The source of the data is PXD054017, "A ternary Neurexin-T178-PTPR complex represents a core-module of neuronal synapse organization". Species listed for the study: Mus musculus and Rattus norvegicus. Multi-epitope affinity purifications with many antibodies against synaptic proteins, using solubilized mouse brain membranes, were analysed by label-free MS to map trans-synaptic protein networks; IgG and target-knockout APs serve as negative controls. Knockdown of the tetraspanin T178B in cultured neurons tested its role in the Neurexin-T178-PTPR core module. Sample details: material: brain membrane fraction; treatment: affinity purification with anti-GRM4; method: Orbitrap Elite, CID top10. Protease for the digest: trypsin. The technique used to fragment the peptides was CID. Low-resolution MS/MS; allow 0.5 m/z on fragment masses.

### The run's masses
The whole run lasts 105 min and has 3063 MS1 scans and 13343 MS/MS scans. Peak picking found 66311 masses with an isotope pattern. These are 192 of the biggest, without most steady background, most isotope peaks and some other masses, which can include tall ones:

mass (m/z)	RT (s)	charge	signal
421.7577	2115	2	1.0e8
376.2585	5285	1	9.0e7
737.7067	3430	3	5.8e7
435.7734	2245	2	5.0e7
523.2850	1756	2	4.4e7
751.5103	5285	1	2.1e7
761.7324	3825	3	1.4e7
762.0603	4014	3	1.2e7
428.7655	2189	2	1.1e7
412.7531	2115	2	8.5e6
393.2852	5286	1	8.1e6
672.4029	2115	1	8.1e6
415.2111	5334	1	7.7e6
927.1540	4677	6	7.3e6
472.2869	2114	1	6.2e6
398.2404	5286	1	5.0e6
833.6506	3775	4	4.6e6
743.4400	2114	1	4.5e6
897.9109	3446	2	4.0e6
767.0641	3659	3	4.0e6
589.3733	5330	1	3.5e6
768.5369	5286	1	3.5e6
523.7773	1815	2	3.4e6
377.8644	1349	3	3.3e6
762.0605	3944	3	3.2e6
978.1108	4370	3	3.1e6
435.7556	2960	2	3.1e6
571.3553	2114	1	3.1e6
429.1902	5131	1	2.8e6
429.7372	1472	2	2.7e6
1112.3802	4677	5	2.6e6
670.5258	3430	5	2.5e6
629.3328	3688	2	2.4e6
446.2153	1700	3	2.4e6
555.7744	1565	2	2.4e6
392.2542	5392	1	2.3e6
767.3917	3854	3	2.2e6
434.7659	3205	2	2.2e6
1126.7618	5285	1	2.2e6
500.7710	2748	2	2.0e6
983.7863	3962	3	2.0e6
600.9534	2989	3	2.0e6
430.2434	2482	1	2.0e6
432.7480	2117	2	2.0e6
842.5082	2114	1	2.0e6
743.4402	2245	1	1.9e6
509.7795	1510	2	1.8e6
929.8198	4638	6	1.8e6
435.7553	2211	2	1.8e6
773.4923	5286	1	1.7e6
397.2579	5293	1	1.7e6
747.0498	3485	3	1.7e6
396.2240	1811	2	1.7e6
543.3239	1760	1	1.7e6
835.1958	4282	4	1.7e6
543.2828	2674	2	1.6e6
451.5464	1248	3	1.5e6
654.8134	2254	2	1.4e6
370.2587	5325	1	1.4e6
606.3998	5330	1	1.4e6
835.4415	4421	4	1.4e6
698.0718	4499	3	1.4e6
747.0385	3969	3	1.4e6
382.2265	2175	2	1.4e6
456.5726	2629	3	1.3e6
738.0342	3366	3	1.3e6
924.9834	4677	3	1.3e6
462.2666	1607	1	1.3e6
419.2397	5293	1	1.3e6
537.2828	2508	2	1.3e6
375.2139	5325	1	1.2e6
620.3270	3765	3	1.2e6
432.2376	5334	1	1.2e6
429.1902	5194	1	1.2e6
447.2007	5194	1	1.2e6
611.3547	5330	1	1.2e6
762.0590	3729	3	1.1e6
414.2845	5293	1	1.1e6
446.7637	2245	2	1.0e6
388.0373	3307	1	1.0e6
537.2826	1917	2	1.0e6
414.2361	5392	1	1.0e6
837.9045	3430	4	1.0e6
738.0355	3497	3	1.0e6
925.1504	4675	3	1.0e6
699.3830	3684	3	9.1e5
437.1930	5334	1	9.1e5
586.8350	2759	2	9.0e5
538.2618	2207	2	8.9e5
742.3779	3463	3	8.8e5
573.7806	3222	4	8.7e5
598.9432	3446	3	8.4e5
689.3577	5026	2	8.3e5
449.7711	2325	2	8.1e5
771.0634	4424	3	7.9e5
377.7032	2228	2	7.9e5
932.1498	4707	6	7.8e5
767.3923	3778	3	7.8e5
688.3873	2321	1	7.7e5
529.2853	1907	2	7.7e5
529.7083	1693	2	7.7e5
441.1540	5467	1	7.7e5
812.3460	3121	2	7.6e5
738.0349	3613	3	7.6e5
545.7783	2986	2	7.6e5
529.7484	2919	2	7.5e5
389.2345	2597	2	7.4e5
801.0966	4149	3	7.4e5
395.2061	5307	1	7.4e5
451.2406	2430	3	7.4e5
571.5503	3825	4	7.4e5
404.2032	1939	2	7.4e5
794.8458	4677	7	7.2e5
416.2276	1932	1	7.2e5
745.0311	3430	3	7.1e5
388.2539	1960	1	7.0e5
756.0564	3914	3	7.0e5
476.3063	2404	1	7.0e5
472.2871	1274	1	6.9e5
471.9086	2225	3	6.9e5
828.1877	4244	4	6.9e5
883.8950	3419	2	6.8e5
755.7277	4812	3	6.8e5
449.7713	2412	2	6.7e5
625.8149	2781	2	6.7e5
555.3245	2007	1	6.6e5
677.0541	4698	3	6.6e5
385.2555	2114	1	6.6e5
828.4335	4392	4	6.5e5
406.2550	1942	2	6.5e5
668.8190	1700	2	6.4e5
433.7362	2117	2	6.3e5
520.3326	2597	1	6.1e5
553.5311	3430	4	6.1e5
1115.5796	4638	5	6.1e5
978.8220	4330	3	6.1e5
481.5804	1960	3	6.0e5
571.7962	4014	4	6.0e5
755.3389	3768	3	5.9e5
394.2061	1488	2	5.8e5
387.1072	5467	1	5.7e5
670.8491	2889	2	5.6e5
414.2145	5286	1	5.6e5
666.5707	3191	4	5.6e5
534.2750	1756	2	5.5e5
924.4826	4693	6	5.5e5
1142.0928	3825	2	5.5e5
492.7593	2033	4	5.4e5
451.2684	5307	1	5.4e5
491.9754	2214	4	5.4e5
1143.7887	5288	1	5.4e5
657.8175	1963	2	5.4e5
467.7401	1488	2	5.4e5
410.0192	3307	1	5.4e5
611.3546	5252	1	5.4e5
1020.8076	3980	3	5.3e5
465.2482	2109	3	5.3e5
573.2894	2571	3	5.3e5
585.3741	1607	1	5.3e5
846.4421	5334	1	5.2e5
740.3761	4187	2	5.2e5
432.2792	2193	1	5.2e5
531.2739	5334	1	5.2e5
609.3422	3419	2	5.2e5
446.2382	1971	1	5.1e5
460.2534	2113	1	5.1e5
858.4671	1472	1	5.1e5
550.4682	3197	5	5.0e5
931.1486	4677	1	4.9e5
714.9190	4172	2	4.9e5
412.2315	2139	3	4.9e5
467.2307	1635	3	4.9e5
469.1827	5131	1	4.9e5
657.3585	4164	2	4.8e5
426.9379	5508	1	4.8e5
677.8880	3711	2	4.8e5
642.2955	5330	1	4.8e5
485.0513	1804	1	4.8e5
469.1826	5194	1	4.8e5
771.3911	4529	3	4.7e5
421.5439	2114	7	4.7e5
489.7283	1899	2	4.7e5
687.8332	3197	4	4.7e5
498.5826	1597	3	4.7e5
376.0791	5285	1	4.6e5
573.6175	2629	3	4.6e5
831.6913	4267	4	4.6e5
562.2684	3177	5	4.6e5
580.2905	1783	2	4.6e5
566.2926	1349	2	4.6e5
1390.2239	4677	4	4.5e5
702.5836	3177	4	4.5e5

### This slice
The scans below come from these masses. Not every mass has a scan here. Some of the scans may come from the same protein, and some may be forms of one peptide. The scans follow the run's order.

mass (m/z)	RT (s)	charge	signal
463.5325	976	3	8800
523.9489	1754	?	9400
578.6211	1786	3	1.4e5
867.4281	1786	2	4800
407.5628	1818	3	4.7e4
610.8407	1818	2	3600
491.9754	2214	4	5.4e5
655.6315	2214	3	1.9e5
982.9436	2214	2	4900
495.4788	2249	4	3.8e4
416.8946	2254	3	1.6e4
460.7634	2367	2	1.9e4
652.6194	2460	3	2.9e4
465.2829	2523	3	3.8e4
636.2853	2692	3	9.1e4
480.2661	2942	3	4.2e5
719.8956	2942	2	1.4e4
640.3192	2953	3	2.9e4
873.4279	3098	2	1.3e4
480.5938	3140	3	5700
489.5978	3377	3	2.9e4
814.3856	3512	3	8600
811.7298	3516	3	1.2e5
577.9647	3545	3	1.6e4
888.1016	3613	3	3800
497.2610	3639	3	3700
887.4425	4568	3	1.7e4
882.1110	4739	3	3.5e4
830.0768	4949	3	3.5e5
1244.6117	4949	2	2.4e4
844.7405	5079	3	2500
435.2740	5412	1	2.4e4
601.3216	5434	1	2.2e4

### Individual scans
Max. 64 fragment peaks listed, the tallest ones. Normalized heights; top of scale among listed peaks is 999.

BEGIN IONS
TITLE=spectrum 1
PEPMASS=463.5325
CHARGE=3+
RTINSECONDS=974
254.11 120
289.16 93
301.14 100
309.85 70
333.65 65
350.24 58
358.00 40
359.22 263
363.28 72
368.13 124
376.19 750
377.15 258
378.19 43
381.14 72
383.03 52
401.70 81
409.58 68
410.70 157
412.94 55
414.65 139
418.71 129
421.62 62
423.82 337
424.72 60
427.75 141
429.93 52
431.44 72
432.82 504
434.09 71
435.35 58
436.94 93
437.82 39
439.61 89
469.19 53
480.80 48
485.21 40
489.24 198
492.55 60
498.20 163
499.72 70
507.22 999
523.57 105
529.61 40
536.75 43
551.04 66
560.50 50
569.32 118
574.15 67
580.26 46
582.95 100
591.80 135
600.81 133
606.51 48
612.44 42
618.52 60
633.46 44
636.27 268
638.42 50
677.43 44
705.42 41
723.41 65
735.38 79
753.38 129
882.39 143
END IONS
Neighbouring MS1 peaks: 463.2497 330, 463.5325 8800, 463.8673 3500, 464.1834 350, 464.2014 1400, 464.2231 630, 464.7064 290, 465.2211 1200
Peak assignments: 289.16 y2 +NR; 376.19 y3 +S; 507.22 y4 +M; 254.11 y4^2; 636.27 y5 +E; 723.41 y6 +S; 410.70 y7^2 +P; 600.81 y10^2 +NHE; 569.32 b5; 333.65 b6^2 +P; 753.38 b7 +S; 882.39 b8 +E; 359.22 y3-NH3; 489.24 y4-H2O; 401.70 y7-H2O^2; 591.80 y10-H2O^2; 368.13 b7-H2O^2; 432.82 b8-H2O^2; 498.20 b9-H2O^2
Peptide matches:
1. STNHEPSEMSNR, 0.99

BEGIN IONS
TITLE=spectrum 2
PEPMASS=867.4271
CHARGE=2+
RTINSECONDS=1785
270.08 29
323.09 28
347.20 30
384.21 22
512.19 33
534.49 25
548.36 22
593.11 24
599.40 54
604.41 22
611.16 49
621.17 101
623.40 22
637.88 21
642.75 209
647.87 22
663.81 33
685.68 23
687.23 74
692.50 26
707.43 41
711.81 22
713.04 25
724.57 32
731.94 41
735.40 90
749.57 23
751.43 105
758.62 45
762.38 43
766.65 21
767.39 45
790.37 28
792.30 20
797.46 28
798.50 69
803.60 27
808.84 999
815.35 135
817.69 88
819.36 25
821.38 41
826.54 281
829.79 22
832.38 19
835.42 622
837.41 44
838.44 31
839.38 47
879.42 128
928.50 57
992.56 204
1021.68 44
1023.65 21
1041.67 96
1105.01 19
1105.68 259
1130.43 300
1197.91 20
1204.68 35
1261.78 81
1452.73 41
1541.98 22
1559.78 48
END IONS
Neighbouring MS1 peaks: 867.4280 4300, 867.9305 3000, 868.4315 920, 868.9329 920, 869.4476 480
Peak assignments: 347.20 y3 +GDR; 604.41 y5 +EK; 751.43 y6 +M(ox); 879.42 y7 +Q; 992.56 y8 +I; 1105.68 y9 +L; 1204.68 y10 +V; 1261.78 y11 +G; 731.94 y13^2 +SN; 767.39 y14^2 +A; 1130.43 b11; 1559.78 b15; 512.19 b6-H2O; 724.57 b8-H2O; 837.41 b9-H2O
Peptide matches:
1. EAASNGVLIQM(ox)EKGDR, 0.99

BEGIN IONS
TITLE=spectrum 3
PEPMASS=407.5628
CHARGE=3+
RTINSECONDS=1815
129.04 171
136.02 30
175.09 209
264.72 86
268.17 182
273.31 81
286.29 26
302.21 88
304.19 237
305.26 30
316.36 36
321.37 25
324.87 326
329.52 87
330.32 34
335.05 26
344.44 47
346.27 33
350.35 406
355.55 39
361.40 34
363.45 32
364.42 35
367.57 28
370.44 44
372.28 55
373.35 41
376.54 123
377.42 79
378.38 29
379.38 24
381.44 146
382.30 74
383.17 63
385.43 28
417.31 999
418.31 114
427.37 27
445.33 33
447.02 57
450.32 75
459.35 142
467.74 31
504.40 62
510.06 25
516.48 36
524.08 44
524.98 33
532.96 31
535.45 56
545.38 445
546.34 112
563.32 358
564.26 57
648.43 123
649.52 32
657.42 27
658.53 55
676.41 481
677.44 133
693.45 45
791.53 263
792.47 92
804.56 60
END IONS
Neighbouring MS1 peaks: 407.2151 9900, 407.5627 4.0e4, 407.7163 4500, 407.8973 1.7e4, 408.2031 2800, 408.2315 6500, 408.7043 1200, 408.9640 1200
Peak assignments: 175.09 y1 +R; 304.19 y2 +E; 417.31 y3 +L; 545.38 y4 +K; 658.53 y5 +L; 447.02 y7^2 +AY; 350.35 y8^3 +R; 563.32 b5; 676.41 b6 +L; 459.35 b8^2 +KL; 273.31 b5-H2O^2 or y4^2; 418.31 y3 13C; 546.34 y4 13C; 564.26 b5 13C; 677.44 b6 13C
Peptide matches:
1. GDRAYLKLER, 0.99

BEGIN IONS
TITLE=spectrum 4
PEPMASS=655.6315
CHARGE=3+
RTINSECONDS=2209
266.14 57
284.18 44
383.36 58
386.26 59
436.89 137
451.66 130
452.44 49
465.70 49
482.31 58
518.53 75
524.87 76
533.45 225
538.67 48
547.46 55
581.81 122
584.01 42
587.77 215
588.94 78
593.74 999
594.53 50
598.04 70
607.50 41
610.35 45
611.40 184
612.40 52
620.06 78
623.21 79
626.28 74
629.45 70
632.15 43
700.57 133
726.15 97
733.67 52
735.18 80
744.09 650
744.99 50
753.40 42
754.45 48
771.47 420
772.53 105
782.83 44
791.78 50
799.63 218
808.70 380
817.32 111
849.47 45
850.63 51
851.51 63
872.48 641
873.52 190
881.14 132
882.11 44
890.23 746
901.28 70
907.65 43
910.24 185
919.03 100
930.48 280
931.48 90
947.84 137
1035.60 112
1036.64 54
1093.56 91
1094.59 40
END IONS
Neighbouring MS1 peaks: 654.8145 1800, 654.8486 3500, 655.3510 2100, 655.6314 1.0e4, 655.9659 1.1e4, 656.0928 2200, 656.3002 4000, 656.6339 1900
Peak assignments: 284.18 y2 +HK; 383.36 y3 +V; 482.31 y4 +V; 611.40 y5 +E; 771.47 y6 +C(cam); 386.26 y6^2; 872.48 y7 +T; 436.89 y7^2; 1035.60 y8 +Y; 518.53 y8^2; 700.57 y11^2 +HNL; 744.09 y12^2 +S; 808.70 y13^2 +E; 890.23 y14^2 +Y; 593.74 y14^3; 947.84 y15^2 +D; 817.32 b7; 930.48 b8 +L; 465.70 b8^2; 1093.56 b9 +Y; 547.46 b9^2; 598.04 b10^2 +T; 910.24 b15^2; 753.40 y6-H2O; 754.45 y6-NH3; 799.63 y13-H2O^2; 881.14 y14-H2O^2; 612.40 y5 13C; 772.53 y6 13C; 873.52 y7 13C; 931.48 b8 13C; 1036.64 y8 13C; 1094.59 b9 13C
Peptide matches:
1. ADYESHNLYTC(cam)EVVHK, 0.99

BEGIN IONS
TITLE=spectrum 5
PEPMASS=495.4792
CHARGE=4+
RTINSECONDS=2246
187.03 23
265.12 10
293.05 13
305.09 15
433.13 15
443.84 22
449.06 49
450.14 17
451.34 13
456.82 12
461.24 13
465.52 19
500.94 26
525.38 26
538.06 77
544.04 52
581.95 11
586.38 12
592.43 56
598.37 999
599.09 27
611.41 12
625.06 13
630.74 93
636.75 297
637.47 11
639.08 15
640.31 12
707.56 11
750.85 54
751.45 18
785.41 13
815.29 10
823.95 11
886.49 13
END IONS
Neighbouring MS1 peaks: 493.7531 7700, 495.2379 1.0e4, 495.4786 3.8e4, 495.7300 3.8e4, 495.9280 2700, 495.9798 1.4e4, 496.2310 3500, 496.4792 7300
Against scan 4, the neutral mass is about 14.02 Da heavier. Shifted by that mass, divided by the ion's charge: that scan's y7^2 to 443.84, y8^2 to 525.38, y12^2 to 750.85.
Peak assignments: 443.84 y7^2; 525.38 y8^2 +Y; 750.85 y12^2; 500.94 y12^3; 544.04 y13^3 +E; 636.75 y15^3 +DY; 187.03 b2 +AD; 630.74 y15-H2O^3 or y10-NH3^2
Peptide matches:
1. ADYESHNLYTC(cam)E(me)VVHK, 0.75
2. ADYESHNLYTC(cam)EVVHK(me), 0.10
The site of the modification is ambiguous.

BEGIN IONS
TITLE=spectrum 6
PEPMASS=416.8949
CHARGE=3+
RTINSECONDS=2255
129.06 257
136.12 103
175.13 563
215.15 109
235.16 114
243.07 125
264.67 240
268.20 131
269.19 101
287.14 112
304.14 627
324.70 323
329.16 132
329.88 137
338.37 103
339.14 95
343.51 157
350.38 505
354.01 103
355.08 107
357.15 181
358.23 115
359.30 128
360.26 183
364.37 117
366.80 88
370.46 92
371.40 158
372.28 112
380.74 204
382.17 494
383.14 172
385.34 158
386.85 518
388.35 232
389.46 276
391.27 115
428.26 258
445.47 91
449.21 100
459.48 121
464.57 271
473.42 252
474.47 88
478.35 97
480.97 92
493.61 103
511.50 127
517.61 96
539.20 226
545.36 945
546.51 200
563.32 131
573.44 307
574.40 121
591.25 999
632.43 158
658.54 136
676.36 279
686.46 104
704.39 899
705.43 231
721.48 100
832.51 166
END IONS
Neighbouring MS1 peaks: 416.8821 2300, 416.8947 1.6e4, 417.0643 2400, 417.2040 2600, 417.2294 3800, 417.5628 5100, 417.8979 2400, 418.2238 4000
Peak assignments: nothing assigned
Peptide matches: unknown

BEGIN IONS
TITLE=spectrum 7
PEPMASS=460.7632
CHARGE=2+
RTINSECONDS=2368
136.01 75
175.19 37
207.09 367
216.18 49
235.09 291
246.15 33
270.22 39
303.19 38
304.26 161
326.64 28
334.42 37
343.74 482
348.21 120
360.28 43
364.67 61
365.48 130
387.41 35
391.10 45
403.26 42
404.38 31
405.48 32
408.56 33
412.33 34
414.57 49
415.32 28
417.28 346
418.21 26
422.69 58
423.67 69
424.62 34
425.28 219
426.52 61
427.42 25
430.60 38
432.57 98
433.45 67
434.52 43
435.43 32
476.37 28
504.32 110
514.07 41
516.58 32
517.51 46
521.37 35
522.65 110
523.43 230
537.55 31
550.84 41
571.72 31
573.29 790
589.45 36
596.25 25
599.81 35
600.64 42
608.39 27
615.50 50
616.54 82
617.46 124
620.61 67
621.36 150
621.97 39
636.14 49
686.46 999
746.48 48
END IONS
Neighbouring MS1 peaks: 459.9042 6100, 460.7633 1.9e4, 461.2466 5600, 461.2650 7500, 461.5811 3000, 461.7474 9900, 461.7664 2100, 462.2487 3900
Against scan 3, the neutral mass is about 300.15 Da lighter. The peaks in common include scan 3's y1, y2 and y3.
Peak assignments: 175.19 y1 +R; 304.26 y2 +E; 417.28 y3 +L; 573.29 y4 +K(fo); 686.46 y5 +L; 343.74 y5^2; 425.28 y6^2 +Y; 235.09 b2 +AY; 348.21 b3 +L; 504.32 b4 +K(fo); 617.46 b5 +L; 746.48 b6 +E; 207.09 a2; 476.37 a4; 589.45 a5; 418.21 y3 13C
Peptide matches:
1. AYLK(fo)LER, 0.90

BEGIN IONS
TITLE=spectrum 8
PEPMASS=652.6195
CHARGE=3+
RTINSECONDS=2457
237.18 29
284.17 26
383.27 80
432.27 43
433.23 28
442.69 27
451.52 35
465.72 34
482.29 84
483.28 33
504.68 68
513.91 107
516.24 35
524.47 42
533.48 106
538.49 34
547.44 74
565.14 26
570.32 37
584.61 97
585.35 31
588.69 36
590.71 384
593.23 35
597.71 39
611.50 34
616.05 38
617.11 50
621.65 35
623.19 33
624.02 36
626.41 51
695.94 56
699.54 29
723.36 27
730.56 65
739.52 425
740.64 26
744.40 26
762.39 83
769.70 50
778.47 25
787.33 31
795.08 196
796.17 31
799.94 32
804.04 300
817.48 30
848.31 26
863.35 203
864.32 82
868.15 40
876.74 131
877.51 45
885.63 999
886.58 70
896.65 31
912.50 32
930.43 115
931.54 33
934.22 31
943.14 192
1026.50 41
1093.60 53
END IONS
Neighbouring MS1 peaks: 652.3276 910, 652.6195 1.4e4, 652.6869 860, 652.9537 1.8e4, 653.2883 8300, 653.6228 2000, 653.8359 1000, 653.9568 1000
Against scan 4, this peptide measures about 9.04 Da lighter. Shared peaks include that scan's b8, b8^2, b9, b9^2, y2, y3, y4 and y5. Shifted by that mass, divided by the ion's charge: scan 4's y6 to 762.39, y7 to 863.35, y7^2 to 432.27, y8 to 1026.50, y8^2 to 513.91.
Peak assignments: 284.17 y2 +HK; 383.27 y3 +V; 482.29 y4 +V; 611.50 y5 +E; 762.39 y6 +C(triox); 863.35 y7 +T; 432.27 y7^2; 1026.50 y8 +Y; 513.91 y8^2; 570.32 y9^2 +L; 695.94 y11^2 +HN; 739.52 y12^2 +S; 804.04 y13^2 +E; 885.63 y14^2 +Y; 590.71 y14^3; 943.14 y15^2 +D; 817.48 b7; 930.43 b8 +L; 465.72 b8^2; 1093.60 b9 +Y; 547.44 b9^2; 787.33 b13^2; 744.40 y6-H2O; 795.08 y13-H2O^2; 876.74 y14-H2O^2 or y14-NH3^2; 483.28 y4 13C; 864.32 y7 13C; 931.54 b8 13C
Peptide matches:
1. ADYESHNLYTC(triox)EVVHK, 0.90

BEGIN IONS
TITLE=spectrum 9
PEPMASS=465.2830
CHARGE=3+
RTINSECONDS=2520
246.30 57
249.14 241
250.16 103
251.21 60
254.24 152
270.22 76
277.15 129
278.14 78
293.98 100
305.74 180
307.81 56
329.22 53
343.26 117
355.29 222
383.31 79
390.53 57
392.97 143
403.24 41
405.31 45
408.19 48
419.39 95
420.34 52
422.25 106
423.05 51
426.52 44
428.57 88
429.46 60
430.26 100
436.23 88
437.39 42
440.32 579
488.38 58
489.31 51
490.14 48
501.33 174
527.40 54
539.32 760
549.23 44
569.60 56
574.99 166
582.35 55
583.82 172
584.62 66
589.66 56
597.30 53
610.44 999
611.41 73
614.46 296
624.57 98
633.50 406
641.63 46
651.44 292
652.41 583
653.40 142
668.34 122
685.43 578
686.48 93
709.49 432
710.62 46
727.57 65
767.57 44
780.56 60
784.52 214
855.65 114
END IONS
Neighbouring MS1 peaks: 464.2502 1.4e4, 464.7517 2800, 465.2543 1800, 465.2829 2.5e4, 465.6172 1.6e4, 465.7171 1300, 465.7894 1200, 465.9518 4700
Peak assignments: 246.30 y2 +VK; 383.31 y3 +H; 440.32 y4 +G; 539.32 y5 +V; 270.22 y5^2; 610.44 y6 +A; 305.74 y6^2; 709.49 y7 +V; 355.29 y7^2; 780.56 y8 +A; 527.40 y10^2 +C(cam)L; 583.82 y11^2 +L; 633.50 y12^2 +V; 501.33 b4; 614.46 b5 +L; 685.43 b6 +A; 343.26 b6^2; 784.52 b7 +V; 392.97 b7^2; 855.65 b8 +A; 428.57 b8^2; 574.99 b11^2 +VGH; 624.57 b12^2 +V; 422.25 y4-H2O; 419.39 b8-H2O^2; 611.41 y6 13C; 686.48 b6 13C; 710.62 y7 13C
Peptide matches:
1. KVLC(cam)LAVAVGHVK, 0.99

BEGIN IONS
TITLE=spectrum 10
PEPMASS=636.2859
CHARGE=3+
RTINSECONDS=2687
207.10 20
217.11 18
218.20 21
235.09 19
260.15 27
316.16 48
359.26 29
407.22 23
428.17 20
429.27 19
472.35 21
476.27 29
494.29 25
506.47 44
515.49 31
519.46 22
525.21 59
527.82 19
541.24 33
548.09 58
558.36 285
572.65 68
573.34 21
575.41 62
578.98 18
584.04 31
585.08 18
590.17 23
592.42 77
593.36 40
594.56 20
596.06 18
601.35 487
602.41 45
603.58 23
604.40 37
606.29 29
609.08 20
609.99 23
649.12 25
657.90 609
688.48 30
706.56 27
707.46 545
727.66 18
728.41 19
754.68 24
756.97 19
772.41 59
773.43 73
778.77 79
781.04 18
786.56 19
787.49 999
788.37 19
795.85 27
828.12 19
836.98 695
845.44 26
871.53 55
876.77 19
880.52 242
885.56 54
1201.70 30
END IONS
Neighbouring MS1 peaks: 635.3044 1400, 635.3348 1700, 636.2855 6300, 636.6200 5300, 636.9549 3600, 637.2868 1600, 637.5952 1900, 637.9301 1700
Peak assignments: nothing assigned
Peptide matches: unassigned

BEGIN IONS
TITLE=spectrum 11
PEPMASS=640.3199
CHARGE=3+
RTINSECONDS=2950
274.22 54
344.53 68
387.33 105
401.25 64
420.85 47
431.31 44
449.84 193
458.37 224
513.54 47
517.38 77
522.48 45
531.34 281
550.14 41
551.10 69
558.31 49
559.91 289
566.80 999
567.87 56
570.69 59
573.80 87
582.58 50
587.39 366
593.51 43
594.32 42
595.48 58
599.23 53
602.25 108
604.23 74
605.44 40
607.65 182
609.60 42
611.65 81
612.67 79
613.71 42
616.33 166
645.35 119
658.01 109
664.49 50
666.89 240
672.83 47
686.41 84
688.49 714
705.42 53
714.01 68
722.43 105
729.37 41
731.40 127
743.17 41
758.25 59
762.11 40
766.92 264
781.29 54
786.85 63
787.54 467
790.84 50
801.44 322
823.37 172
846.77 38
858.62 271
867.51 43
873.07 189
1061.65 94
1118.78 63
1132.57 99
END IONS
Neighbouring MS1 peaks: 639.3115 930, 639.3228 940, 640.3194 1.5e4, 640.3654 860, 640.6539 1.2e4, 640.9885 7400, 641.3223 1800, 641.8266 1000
Peak assignments: 274.22 y2 +VR; 387.33 y3 +I; 458.37 y4 +A; 587.39 y5 +E; 688.49 y6 +T; 787.54 y7 +V; 858.62 y8 +A; 1118.78 y10 +PY; 559.91 y10^2; 686.41 b6; 801.44 b7 +D; 401.25 b7^2; 449.84 b8^2 +P; 1061.65 b9 +Y; 531.34 b9^2; 1132.57 b10 +A; 566.80 b10^2; 616.33 b11^2 +V; 666.89 b12^2 +T; 731.40 b13^2 +E; 766.92 b14^2 +A; 823.37 b15^2 +I; 658.01 b12-H2O^2; 722.43 b13-H2O^2; 873.07 b16^2 or y16-H2O^2
Peptide matches:
1. RPSANC(cam)DPYAVTEAIVR, 0.99

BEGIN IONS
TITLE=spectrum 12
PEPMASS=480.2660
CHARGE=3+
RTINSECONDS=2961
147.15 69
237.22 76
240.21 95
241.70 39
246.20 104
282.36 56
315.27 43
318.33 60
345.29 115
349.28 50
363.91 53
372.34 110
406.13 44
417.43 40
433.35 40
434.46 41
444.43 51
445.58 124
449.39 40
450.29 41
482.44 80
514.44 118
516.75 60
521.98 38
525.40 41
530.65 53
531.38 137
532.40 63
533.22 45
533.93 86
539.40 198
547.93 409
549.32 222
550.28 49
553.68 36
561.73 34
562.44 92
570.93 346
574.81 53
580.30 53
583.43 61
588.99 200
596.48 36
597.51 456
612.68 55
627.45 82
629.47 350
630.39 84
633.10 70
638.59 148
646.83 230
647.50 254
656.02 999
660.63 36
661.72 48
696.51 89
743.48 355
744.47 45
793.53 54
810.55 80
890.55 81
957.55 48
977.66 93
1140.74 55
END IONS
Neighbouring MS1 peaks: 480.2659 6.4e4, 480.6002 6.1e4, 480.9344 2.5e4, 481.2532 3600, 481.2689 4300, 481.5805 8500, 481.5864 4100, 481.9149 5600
Peak assignments: 147.15 y1 +K; 246.20 y2 +V; 345.29 y3 +V; 482.44 y4 +H; 241.70 y4^2; 629.47 y5 +F; 315.27 y5^2; 743.48 y6 +N; 372.34 y6^2; 890.55 y7 +F; 445.58 y7^2; 977.66 y8 +S; 1140.74 y9 +Y; 570.93 y9^2; 627.45 y10^2 +I; 656.02 y11^2 +G; 549.32 b5; 696.51 b6 +F; 810.55 b7 +N; 957.55 b8 +F; 547.93 b9^2 +H; 597.51 b10^2 +V; 531.38 b5-H2O; 646.83 b11^2 or y11-H2O^2; 550.28 b5 13C; 630.39 y5 13C; 744.47 y6 13C
Peptide matches:
1. KGIYSFNFHVVK, 0.99

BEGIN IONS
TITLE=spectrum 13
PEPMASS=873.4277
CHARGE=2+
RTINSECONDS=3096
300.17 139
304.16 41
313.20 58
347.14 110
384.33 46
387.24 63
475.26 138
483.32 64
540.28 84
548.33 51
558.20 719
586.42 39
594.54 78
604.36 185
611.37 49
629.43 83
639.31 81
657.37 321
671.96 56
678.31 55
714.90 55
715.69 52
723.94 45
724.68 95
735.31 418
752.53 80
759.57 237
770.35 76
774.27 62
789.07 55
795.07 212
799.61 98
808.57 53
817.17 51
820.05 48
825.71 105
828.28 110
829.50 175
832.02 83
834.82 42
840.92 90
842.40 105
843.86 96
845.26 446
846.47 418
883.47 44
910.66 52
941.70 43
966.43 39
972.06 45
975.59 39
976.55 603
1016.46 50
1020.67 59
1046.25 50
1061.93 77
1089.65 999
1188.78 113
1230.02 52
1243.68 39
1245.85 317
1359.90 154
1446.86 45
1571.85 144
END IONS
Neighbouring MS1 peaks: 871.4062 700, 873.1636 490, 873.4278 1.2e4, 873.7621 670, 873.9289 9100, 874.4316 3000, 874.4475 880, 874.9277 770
Relative to scan 2, this peptide measures about 12.00 Da heavier. The peaks in common include that scan's y3 and y5. Shifted by that mass: scan 2's b15 to 1571.85.
Peak assignments: 347.14 y3 +GDR; 475.26 y4 +K; 604.36 y5 +E; 735.31 y6 +M; 976.55 y8 +IQ; 1089.65 y9 +L; 1188.78 y10 +V; 1245.85 y11 +G; 1359.90 y12 +N; 1446.86 y13 +S; 723.94 y13^2; 759.57 y14^2 +A; 795.07 y15^2 +A; 300.17 b3 +(fo)-EAA; 387.24 b4 +S; 558.20 b6 +NG; 657.37 b7 +V; 770.35 b8 +L; 883.47 b9 +I; 1571.85 b15; 483.32 b5-H2O; 540.28 b6-H2O; 639.31 b7-H2O; 752.53 b8-H2O; 629.43 a7; 1243.68 a12
Peptide matches:
1. (fo)-EAASNGVLIQMEKGDR, 0.90

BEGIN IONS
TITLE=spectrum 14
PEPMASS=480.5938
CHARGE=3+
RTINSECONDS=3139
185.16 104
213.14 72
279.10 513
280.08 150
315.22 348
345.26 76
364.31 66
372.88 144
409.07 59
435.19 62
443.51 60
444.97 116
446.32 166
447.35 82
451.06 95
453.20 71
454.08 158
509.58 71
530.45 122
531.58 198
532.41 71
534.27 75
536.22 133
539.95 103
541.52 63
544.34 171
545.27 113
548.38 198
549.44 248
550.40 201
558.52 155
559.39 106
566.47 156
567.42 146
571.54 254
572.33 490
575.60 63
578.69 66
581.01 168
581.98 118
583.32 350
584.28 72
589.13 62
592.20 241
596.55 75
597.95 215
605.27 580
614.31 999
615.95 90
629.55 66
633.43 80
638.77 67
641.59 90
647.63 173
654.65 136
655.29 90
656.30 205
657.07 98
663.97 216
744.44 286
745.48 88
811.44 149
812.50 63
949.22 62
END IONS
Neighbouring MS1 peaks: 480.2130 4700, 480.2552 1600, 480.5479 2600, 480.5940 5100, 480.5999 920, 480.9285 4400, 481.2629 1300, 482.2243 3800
Against scan 12, the neutral mass is about 0.98 Da heavier. Shared peaks include scan 12's b5, b9^2, b10^2, y3, y5, y5^2 and y11^2.
Peak assignments: 345.26 y3 +VVK; 629.55 y5 +FH; 315.22 y5^2; 744.44 y6 +N(deam); 372.88 y6^2; 446.32 y7^2 +F; 571.54 y9^2 +YS; 656.30 y11^2 +GI; 549.44 b5; 811.44 b7 +FN(deam); 548.38 b9^2 +FH; 597.95 b10^2 +V; 647.63 b11^2 or y11-H2O^2; 745.48 y6 13C; 812.50 b7 13C
Peptide matches:
1. KGIYSFN(deam)FHVVK, 0.99

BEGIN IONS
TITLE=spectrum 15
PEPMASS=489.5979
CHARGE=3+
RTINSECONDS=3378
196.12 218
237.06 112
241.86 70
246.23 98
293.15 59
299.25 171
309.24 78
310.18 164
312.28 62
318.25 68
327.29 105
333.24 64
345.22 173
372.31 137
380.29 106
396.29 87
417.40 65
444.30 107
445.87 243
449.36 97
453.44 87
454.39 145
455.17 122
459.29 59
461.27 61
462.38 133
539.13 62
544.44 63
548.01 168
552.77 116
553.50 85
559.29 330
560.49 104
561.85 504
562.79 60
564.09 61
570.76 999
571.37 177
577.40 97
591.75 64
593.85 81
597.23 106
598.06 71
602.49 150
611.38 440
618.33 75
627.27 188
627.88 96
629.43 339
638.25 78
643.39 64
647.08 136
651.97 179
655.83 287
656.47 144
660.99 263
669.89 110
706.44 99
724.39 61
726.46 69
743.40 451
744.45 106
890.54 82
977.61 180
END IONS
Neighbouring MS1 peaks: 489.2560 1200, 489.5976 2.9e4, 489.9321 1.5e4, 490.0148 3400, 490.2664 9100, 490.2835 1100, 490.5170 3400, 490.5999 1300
Against scan 12, this peptide measures about 28.00 Da heavier. The peaks in common include scan 12's y6, y6^2, y7, y7^2, y8, y9^2, y10^2 and y11^2. Moved by the same mass, divided by the ion's charge: that scan's b5 to 577.40, b6 to 724.39, b9^2 to 561.85.
Peak assignments: 246.23 y2 +VK; 345.22 y3 +V; 241.86 y4^2 +H; 629.43 y5 +F; 743.40 y6 +N; 372.31 y6^2; 890.54 y7 +F; 445.87 y7^2; 977.61 y8 +S; 570.76 y9^2 +Y; 627.27 y10^2 +I; 655.83 y11^2 +G; 577.40 b5; 724.39 b6 +F; 561.85 b9^2 +NFH; 660.99 b11^2 +VV; 726.46 y6-NH3; 618.33 y10-H2O^2; 196.12 b2-H2O; 309.24 b3-H2O; 310.18 b3-NH3; 559.29 b5-H2O; 602.49 b10-H2O^2; 651.97 b11-H2O^2; 299.25 a3; 327.29 b3 or y3-H2O; 611.38 b10^2 or y5-H2O; 560.49 b5-H2O 13C; 744.45 y6 13C
Peptide matches:
1. (fo)-KGIYSFNFHVVK, 0.85

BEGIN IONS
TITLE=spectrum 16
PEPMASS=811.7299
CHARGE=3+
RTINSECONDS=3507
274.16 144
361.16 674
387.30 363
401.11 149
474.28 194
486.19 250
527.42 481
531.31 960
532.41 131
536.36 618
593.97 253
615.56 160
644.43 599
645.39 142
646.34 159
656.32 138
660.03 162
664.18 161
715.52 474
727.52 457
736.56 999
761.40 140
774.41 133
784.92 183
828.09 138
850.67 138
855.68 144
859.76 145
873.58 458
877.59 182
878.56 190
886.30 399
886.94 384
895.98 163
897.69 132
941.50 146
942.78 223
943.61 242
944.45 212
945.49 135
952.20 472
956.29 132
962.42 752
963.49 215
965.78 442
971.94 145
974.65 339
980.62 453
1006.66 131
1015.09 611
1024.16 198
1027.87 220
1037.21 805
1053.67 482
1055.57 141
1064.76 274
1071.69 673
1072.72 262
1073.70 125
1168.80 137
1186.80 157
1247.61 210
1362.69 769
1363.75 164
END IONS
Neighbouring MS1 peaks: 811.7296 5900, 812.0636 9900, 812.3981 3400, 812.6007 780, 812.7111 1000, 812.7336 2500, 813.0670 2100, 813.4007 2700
Peak assignments: 274.16 y2 +VR; 361.16 y3 +S; 474.28 y4 +I; 531.31 y5 +G; 644.43 y6 +L; 715.52 y7 +A; 873.58 y9 +GT; 974.65 y10 +T; 1071.69 y11 +P; 536.36 y11^2; 1186.80 y12 +D; 593.97 y12^2; 736.56 y15^2 +PTS; 1024.16 y20^2; 387.30 b3 +C(pam)LV; 486.19 b4 +V; 646.34 b5 +C(cam); 761.40 b6 +D; 962.42 b8 +SN; 1247.61 b11 +PTS; 1362.69 b12 +D; 952.20 b18^2; 980.62 b19^2 +G; 1037.21 b20^2 +I; 828.09 y17-H2O^2; 1064.76 y21-H2O^2; 615.56 b11-H2O^2; 532.41 y5 13C; 645.39 y6 13C; 963.49 b8 13C; 1072.72 y11 13C; 1363.75 b12 13C
Peptide matches:
1. C(pam)LVVC(cam)DSNPTSDPTGTALGISVR, 0.70

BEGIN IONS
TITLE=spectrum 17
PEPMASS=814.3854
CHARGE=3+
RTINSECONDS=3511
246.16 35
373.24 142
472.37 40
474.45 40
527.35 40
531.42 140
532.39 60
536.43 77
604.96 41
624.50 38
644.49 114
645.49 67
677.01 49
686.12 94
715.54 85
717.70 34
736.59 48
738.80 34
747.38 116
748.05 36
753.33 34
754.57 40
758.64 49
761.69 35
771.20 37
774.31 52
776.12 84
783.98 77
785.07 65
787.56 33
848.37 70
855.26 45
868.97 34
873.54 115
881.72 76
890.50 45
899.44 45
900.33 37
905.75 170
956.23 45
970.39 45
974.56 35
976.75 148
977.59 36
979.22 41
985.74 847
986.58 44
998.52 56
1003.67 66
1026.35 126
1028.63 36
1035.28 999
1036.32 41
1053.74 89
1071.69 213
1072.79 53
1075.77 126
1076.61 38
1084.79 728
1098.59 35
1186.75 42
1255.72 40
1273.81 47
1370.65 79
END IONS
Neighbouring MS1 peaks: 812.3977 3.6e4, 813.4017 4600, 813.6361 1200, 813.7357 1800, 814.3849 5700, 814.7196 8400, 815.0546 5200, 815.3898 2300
Peak assignments: nothing assigned
Peptide matches: unknown

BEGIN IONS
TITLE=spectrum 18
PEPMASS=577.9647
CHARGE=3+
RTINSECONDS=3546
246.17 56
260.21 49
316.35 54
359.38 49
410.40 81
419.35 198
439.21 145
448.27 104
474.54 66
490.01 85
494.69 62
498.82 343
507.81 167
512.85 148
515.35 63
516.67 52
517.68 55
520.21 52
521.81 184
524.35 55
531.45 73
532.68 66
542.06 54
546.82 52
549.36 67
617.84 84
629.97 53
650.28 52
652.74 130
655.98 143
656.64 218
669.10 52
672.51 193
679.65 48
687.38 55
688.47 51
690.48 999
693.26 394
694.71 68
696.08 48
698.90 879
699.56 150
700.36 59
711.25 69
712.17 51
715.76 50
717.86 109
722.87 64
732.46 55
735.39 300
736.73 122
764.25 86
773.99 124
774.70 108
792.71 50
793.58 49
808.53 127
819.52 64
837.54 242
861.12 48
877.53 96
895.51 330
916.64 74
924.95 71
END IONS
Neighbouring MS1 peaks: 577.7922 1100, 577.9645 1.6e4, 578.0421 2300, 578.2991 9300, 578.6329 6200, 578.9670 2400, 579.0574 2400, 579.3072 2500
Peak assignments: nothing assigned
Peptide matches: none found

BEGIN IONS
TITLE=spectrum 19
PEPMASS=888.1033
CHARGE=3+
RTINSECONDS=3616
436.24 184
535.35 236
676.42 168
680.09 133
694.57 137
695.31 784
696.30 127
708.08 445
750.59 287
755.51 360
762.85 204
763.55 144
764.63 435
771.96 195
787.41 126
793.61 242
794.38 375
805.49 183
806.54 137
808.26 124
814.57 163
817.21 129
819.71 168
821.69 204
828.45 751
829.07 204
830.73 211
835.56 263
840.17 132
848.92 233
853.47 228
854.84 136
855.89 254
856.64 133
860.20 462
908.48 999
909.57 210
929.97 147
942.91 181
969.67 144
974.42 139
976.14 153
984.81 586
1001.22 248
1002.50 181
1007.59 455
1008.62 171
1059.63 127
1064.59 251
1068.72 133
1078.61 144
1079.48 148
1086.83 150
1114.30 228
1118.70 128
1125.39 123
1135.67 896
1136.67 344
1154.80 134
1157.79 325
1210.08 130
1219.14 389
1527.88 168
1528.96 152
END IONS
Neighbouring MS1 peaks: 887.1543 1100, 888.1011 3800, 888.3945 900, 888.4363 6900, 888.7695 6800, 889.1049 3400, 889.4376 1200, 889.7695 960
Peak assignments: 436.24 y4; 535.35 y5 +V; 695.31 y6 +C(cam); 794.38 y7 +V; 908.48 y8 +N; 1007.59 y9 +V; 1078.61 y10 +A; 1135.67 y11 +G; 1068.72 b9; 708.08 b12^2 +C(cam)EG; 1527.88 b13 +I; 764.63 b13^2; 828.45 b15^2 +GA; 984.81 b18^2 +VNV; 1064.59 b19^2 +C(cam); 1114.30 b20^2 +V; 1157.79 b21^2 +S; 755.51 b13-H2O^2; 696.30 y6 13C; 909.57 y8 13C; 1008.62 y9 13C; 1136.67 y11 13C; 1528.96 b13 13C
Peptide matches:
1. LLEGEEQRLC(cam)EGIGAVNVC(cam)VSSSR, 0.99

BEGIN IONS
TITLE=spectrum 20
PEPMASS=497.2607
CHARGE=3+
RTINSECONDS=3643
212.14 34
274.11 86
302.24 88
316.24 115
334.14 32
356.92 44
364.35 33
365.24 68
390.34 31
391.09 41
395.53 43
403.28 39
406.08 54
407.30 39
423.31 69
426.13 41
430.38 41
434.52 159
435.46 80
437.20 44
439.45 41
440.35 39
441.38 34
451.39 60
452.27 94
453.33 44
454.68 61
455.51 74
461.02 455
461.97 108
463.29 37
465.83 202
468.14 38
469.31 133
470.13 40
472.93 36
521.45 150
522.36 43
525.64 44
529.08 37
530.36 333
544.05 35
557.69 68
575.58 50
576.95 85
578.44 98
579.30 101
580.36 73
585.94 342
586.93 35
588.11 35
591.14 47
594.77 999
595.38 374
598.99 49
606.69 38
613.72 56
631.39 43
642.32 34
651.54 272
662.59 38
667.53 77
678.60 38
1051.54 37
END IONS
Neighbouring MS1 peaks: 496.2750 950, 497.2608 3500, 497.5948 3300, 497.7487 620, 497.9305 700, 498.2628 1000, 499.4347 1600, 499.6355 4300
Peak assignments: 390.34 y3 +SKR; 465.83 y8^2; 530.36 y9^2 +E; 651.54 y11^2 +IE; 302.24 b2 +(fo)-C(cam)I; 521.45 y9-H2O^2; 274.11 a2; 316.24 y5^2 or b5^2; 594.77 y10^2 or b10^2
Peptide matches:
1. (fo)-C(cam)IEEAIDKLSKR, 0.90

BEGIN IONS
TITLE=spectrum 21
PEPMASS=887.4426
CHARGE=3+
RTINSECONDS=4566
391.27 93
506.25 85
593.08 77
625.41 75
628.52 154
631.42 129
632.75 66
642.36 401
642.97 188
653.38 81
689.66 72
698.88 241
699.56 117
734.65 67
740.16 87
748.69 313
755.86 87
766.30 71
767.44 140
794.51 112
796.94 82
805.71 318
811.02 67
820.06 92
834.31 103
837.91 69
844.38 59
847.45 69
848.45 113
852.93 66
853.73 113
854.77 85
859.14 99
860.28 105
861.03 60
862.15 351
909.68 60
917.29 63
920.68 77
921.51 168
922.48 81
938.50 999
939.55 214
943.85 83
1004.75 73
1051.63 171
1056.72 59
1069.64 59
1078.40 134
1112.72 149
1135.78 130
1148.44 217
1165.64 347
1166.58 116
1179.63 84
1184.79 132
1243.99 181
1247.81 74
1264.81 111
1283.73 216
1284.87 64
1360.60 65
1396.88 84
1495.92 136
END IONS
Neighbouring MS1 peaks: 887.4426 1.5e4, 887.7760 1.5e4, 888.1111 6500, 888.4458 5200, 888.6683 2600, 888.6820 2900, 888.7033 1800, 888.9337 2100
Peak assignments: 391.27 y3 +SER; 506.25 y4 +D; 653.38 y5 +F; 767.44 y6 +N; 938.50 y8 +GN; 1051.63 y9 +I; 1165.64 y10 +N; 1264.81 y11 +V; 632.75 y11^2; 689.66 y12^2 +L; 631.42 b5; 794.51 b6 +Y; 1056.72 b8 +FD; 1184.79 b9 +Q; 593.08 b9^2; 1283.73 b10 +V; 642.36 b10^2; 1396.88 b11 +L; 698.88 b11^2; 1495.92 b12 +V; 748.69 b12^2; 805.71 b13^2 +N; 862.15 b14^2 +I; 1004.75 b17^2 +GNN; 1078.40 b18^2 +F; 1135.78 b19^2 +D; 921.51 y8-NH3; 1243.99 b21^2 or y21-H2O^2; 922.48 y8-NH3 13C; 939.55 y8 13C; 1166.58 y10 13C; 1284.87 b10 13C
Peptide matches:
1. RTM(ox)IIYFDQVLVNIGNNFDSER, 0.99

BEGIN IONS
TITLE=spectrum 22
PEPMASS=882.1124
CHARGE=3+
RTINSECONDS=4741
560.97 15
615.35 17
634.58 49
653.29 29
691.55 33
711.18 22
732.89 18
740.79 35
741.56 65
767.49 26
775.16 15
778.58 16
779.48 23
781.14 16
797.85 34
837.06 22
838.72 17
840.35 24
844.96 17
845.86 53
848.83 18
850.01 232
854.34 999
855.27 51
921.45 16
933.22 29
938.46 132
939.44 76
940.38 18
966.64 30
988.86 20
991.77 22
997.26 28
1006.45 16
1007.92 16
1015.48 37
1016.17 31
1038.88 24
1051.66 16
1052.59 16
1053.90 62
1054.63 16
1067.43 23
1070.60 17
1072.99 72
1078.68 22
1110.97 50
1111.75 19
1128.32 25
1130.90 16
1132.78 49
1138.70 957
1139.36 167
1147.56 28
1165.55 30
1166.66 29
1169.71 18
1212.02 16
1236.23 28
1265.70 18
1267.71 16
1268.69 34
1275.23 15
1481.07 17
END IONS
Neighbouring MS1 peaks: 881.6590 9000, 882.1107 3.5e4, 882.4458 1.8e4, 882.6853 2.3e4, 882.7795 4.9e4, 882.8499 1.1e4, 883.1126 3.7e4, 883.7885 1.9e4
Compared with scan 21, the neutral mass is about 15.99 Da lighter. Shared peaks include that scan's y5, y6, y8 and y10. Shifted by that mass, divided by the ion's charge: scan 21's b10^2 to 634.58, b14^2 to 854.34.
Peak assignments: 653.29 y5; 767.49 y6 +N; 938.46 y8 +GN; 1165.55 y10 +NI; 1015.48 y17^2; 634.58 b10^2; 854.34 b14^2; 1147.56 y10-H2O
Peptide matches:
1. RTMIIYFDQVLVNIGNNFDSER, 0.90

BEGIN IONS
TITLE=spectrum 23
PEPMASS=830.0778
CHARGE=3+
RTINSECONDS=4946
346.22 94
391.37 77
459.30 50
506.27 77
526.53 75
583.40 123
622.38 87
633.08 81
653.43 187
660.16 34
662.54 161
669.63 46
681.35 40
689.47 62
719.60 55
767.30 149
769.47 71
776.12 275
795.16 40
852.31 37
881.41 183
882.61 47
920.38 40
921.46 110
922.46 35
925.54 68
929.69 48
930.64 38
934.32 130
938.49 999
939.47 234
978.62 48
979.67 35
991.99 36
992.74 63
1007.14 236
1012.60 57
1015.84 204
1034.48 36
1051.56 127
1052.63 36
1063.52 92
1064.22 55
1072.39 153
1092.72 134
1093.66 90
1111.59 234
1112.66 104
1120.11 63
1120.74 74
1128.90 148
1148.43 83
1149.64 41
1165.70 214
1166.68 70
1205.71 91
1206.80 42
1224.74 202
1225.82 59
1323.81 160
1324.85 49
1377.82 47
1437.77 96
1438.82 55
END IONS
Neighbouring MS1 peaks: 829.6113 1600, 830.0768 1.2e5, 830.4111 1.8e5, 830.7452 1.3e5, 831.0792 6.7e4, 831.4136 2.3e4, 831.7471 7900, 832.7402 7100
Against scan 22, the neutral mass is about 156.10 Da lighter. Shared peaks include that scan's y5, y8, y10 and y17^2. Shifted by that mass, divided by the ion's charge: that scan's b14^2 to 776.12 (b13^2 here).
Peak assignments: 391.37 y3 +SER; 506.27 y4 +D; 653.43 y5 +F; 881.41 y7 +NN; 938.49 y8 +G; 1051.56 y9 +I; 1165.70 y10 +N; 583.40 y10^2; 633.08 y11^2 +V; 1377.82 y12 +L; 689.47 y12^2; 934.32 y16^2; 1015.84 y17^2 +Y; 1072.39 y18^2 +I; 1128.90 y19^2 +I; 346.22 b3 +TMI; 459.30 b4 +I; 622.38 b5 +Y; 769.47 b6 +F; 1012.60 b8 +DQ; 1111.59 b9 +V; 1224.74 b10 +L; 1323.81 b11 +V; 662.54 b11^2; 1437.77 b12 +N; 719.60 b12^2; 776.12 b13^2 +I; 991.99 b17^2; 920.38 y8-H2O; 921.46 y8-NH3; 1034.48 y9-NH3; 767.30 y6 or b13-H2O^2; 922.46 y8-NH3 13C; 939.47 y8 13C; 1052.63 y9 13C; 1112.66 b9 13C; 1166.68 y10 13C; 1225.82 b10 13C; 1324.85 b11 13C; 1438.82 b12 13C
Peptide matches:
1. TMIIYFDQVLVNIGNNFDSER, 0.99

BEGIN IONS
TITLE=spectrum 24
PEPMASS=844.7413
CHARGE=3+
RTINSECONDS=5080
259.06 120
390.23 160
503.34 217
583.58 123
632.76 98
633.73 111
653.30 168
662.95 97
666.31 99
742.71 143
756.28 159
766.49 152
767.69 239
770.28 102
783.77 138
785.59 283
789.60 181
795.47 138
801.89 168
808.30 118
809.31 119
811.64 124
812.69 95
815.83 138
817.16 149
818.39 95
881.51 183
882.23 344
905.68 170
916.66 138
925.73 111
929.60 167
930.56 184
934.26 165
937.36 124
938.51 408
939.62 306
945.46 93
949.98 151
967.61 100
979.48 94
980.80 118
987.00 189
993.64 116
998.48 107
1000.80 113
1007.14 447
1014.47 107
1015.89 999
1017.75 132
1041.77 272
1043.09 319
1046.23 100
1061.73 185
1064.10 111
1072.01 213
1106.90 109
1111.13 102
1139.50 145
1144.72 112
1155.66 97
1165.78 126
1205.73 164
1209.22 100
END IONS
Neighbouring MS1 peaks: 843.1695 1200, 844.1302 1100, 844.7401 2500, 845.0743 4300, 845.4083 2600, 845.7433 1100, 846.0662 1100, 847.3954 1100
Relative to scan 23, this peptide measures about 43.99 Da heavier. The peaks in common include that scan's y5, y7, y8, y10^2, y16^2 and y17^2. Shifted by that mass: scan 23's b3 to 390.23, b4 to 503.34, b5 to 666.31, b9 to 1155.66.
Peak assignments: 653.30 y5; 881.51 y7 +NN; 938.51 y8 +G; 583.58 y10^2 +NI; 934.26 y16^2; 1015.89 y17^2 +Y; 390.23 b3 +(fo)-TM(ox)I; 503.34 b4 +I; 666.31 b5 +Y; 1155.66 b9; 795.47 b6-H2O; 1072.01 y18^2 or b18^2; 939.62 y8 13C
Peptide matches:
1. (fo)-TM(ox)IIYFDQVLVNIGNNFDSER, 0.85

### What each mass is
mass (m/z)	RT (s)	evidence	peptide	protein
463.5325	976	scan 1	STNHEPSEMSNR	Cbln1 (or a close relative)
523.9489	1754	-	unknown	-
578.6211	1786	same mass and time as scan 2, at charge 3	EAASNGVLIQM(ox)EKGDR	Cbln1
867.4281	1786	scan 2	EAASNGVLIQM(ox)EKGDR	Cbln1
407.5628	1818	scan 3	GDRAYLKLER	Cbln1
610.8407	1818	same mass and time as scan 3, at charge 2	GDRAYLKLER	Cbln1
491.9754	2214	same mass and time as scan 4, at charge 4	ADYESHNLYTC(cam)EVVHK	Ig kappa chain C region, B allele (P01835)
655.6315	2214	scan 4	ADYESHNLYTC(cam)EVVHK	Ig kappa chain C region, B allele (P01835)
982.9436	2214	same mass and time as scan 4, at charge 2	ADYESHNLYTC(cam)EVVHK	Ig kappa chain C region, B allele (P01835)
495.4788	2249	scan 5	ADYESHNLYTC(cam)E(me)VVHK (site uncertain)	Ig kappa chain C region, B allele (P01835)
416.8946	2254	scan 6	unknown	-
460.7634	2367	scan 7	AYLK(fo)LER	Cbln1
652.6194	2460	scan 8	ADYESHNLYTC(triox)EVVHK	Ig kappa chain C region, B allele (P01835)
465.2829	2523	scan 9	KVLC(cam)LAVAVGHVK	Rpl10a
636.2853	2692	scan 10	unknown	-
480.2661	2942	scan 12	KGIYSFNFHVVK	Cbln1
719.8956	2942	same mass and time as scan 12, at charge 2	KGIYSFNFHVVK	Cbln1
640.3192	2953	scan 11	RPSANC(cam)DPYAVTEAIVR	Glul
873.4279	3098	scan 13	(fo)-EAASNGVLIQMEKGDR	Cbln1
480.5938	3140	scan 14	KGIYSFN(deam)FHVVK	Cbln1
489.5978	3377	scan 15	(fo)-KGIYSFNFHVVK	Cbln1
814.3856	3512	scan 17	unknown	-
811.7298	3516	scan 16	C(pam)LVVC(cam)DSNPTSDPTGTALGISVR (uncertain)	Cbln1, if the peptide is right
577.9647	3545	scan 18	unknown	-
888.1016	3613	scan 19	LLEGEEQRLC(cam)EGIGAVNVC(cam)VSSSR	-
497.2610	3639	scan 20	(fo)-C(cam)IEEAIDKLSKR	Glul
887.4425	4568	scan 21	RTM(ox)IIYFDQVLVNIGNNFDSER	Cbln1
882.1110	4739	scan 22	RTMIIYFDQVLVNIGNNFDSER	Cbln1
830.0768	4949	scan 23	TMIIYFDQVLVNIGNNFDSER	Cbln1
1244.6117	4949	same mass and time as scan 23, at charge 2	TMIIYFDQVLVNIGNNFDSER	Cbln1
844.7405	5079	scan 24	(fo)-TM(ox)IIYFDQVLVNIGNNFDSER	Cbln1
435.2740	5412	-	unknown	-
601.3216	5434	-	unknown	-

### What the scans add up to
- Scans 1, 2, 3, 7, 12, 13, 14, 15, 21, 22, 23 and 24: 7 peptides of Cerebellin-1 (Cbln1, Q9R171, Mus musculus). These scans cover residues 69-101, 109-120 and 151-173 of its 193 residues. 1 of the peptides could also come from a close relative. Scan 16 may belong here too.
- Scans 11 and 20: 2 peptides of Glutamine synthetase (Glul, P15105, Mus musculus). These scans cover residues 269-280 and 341-357 of its 373 residues.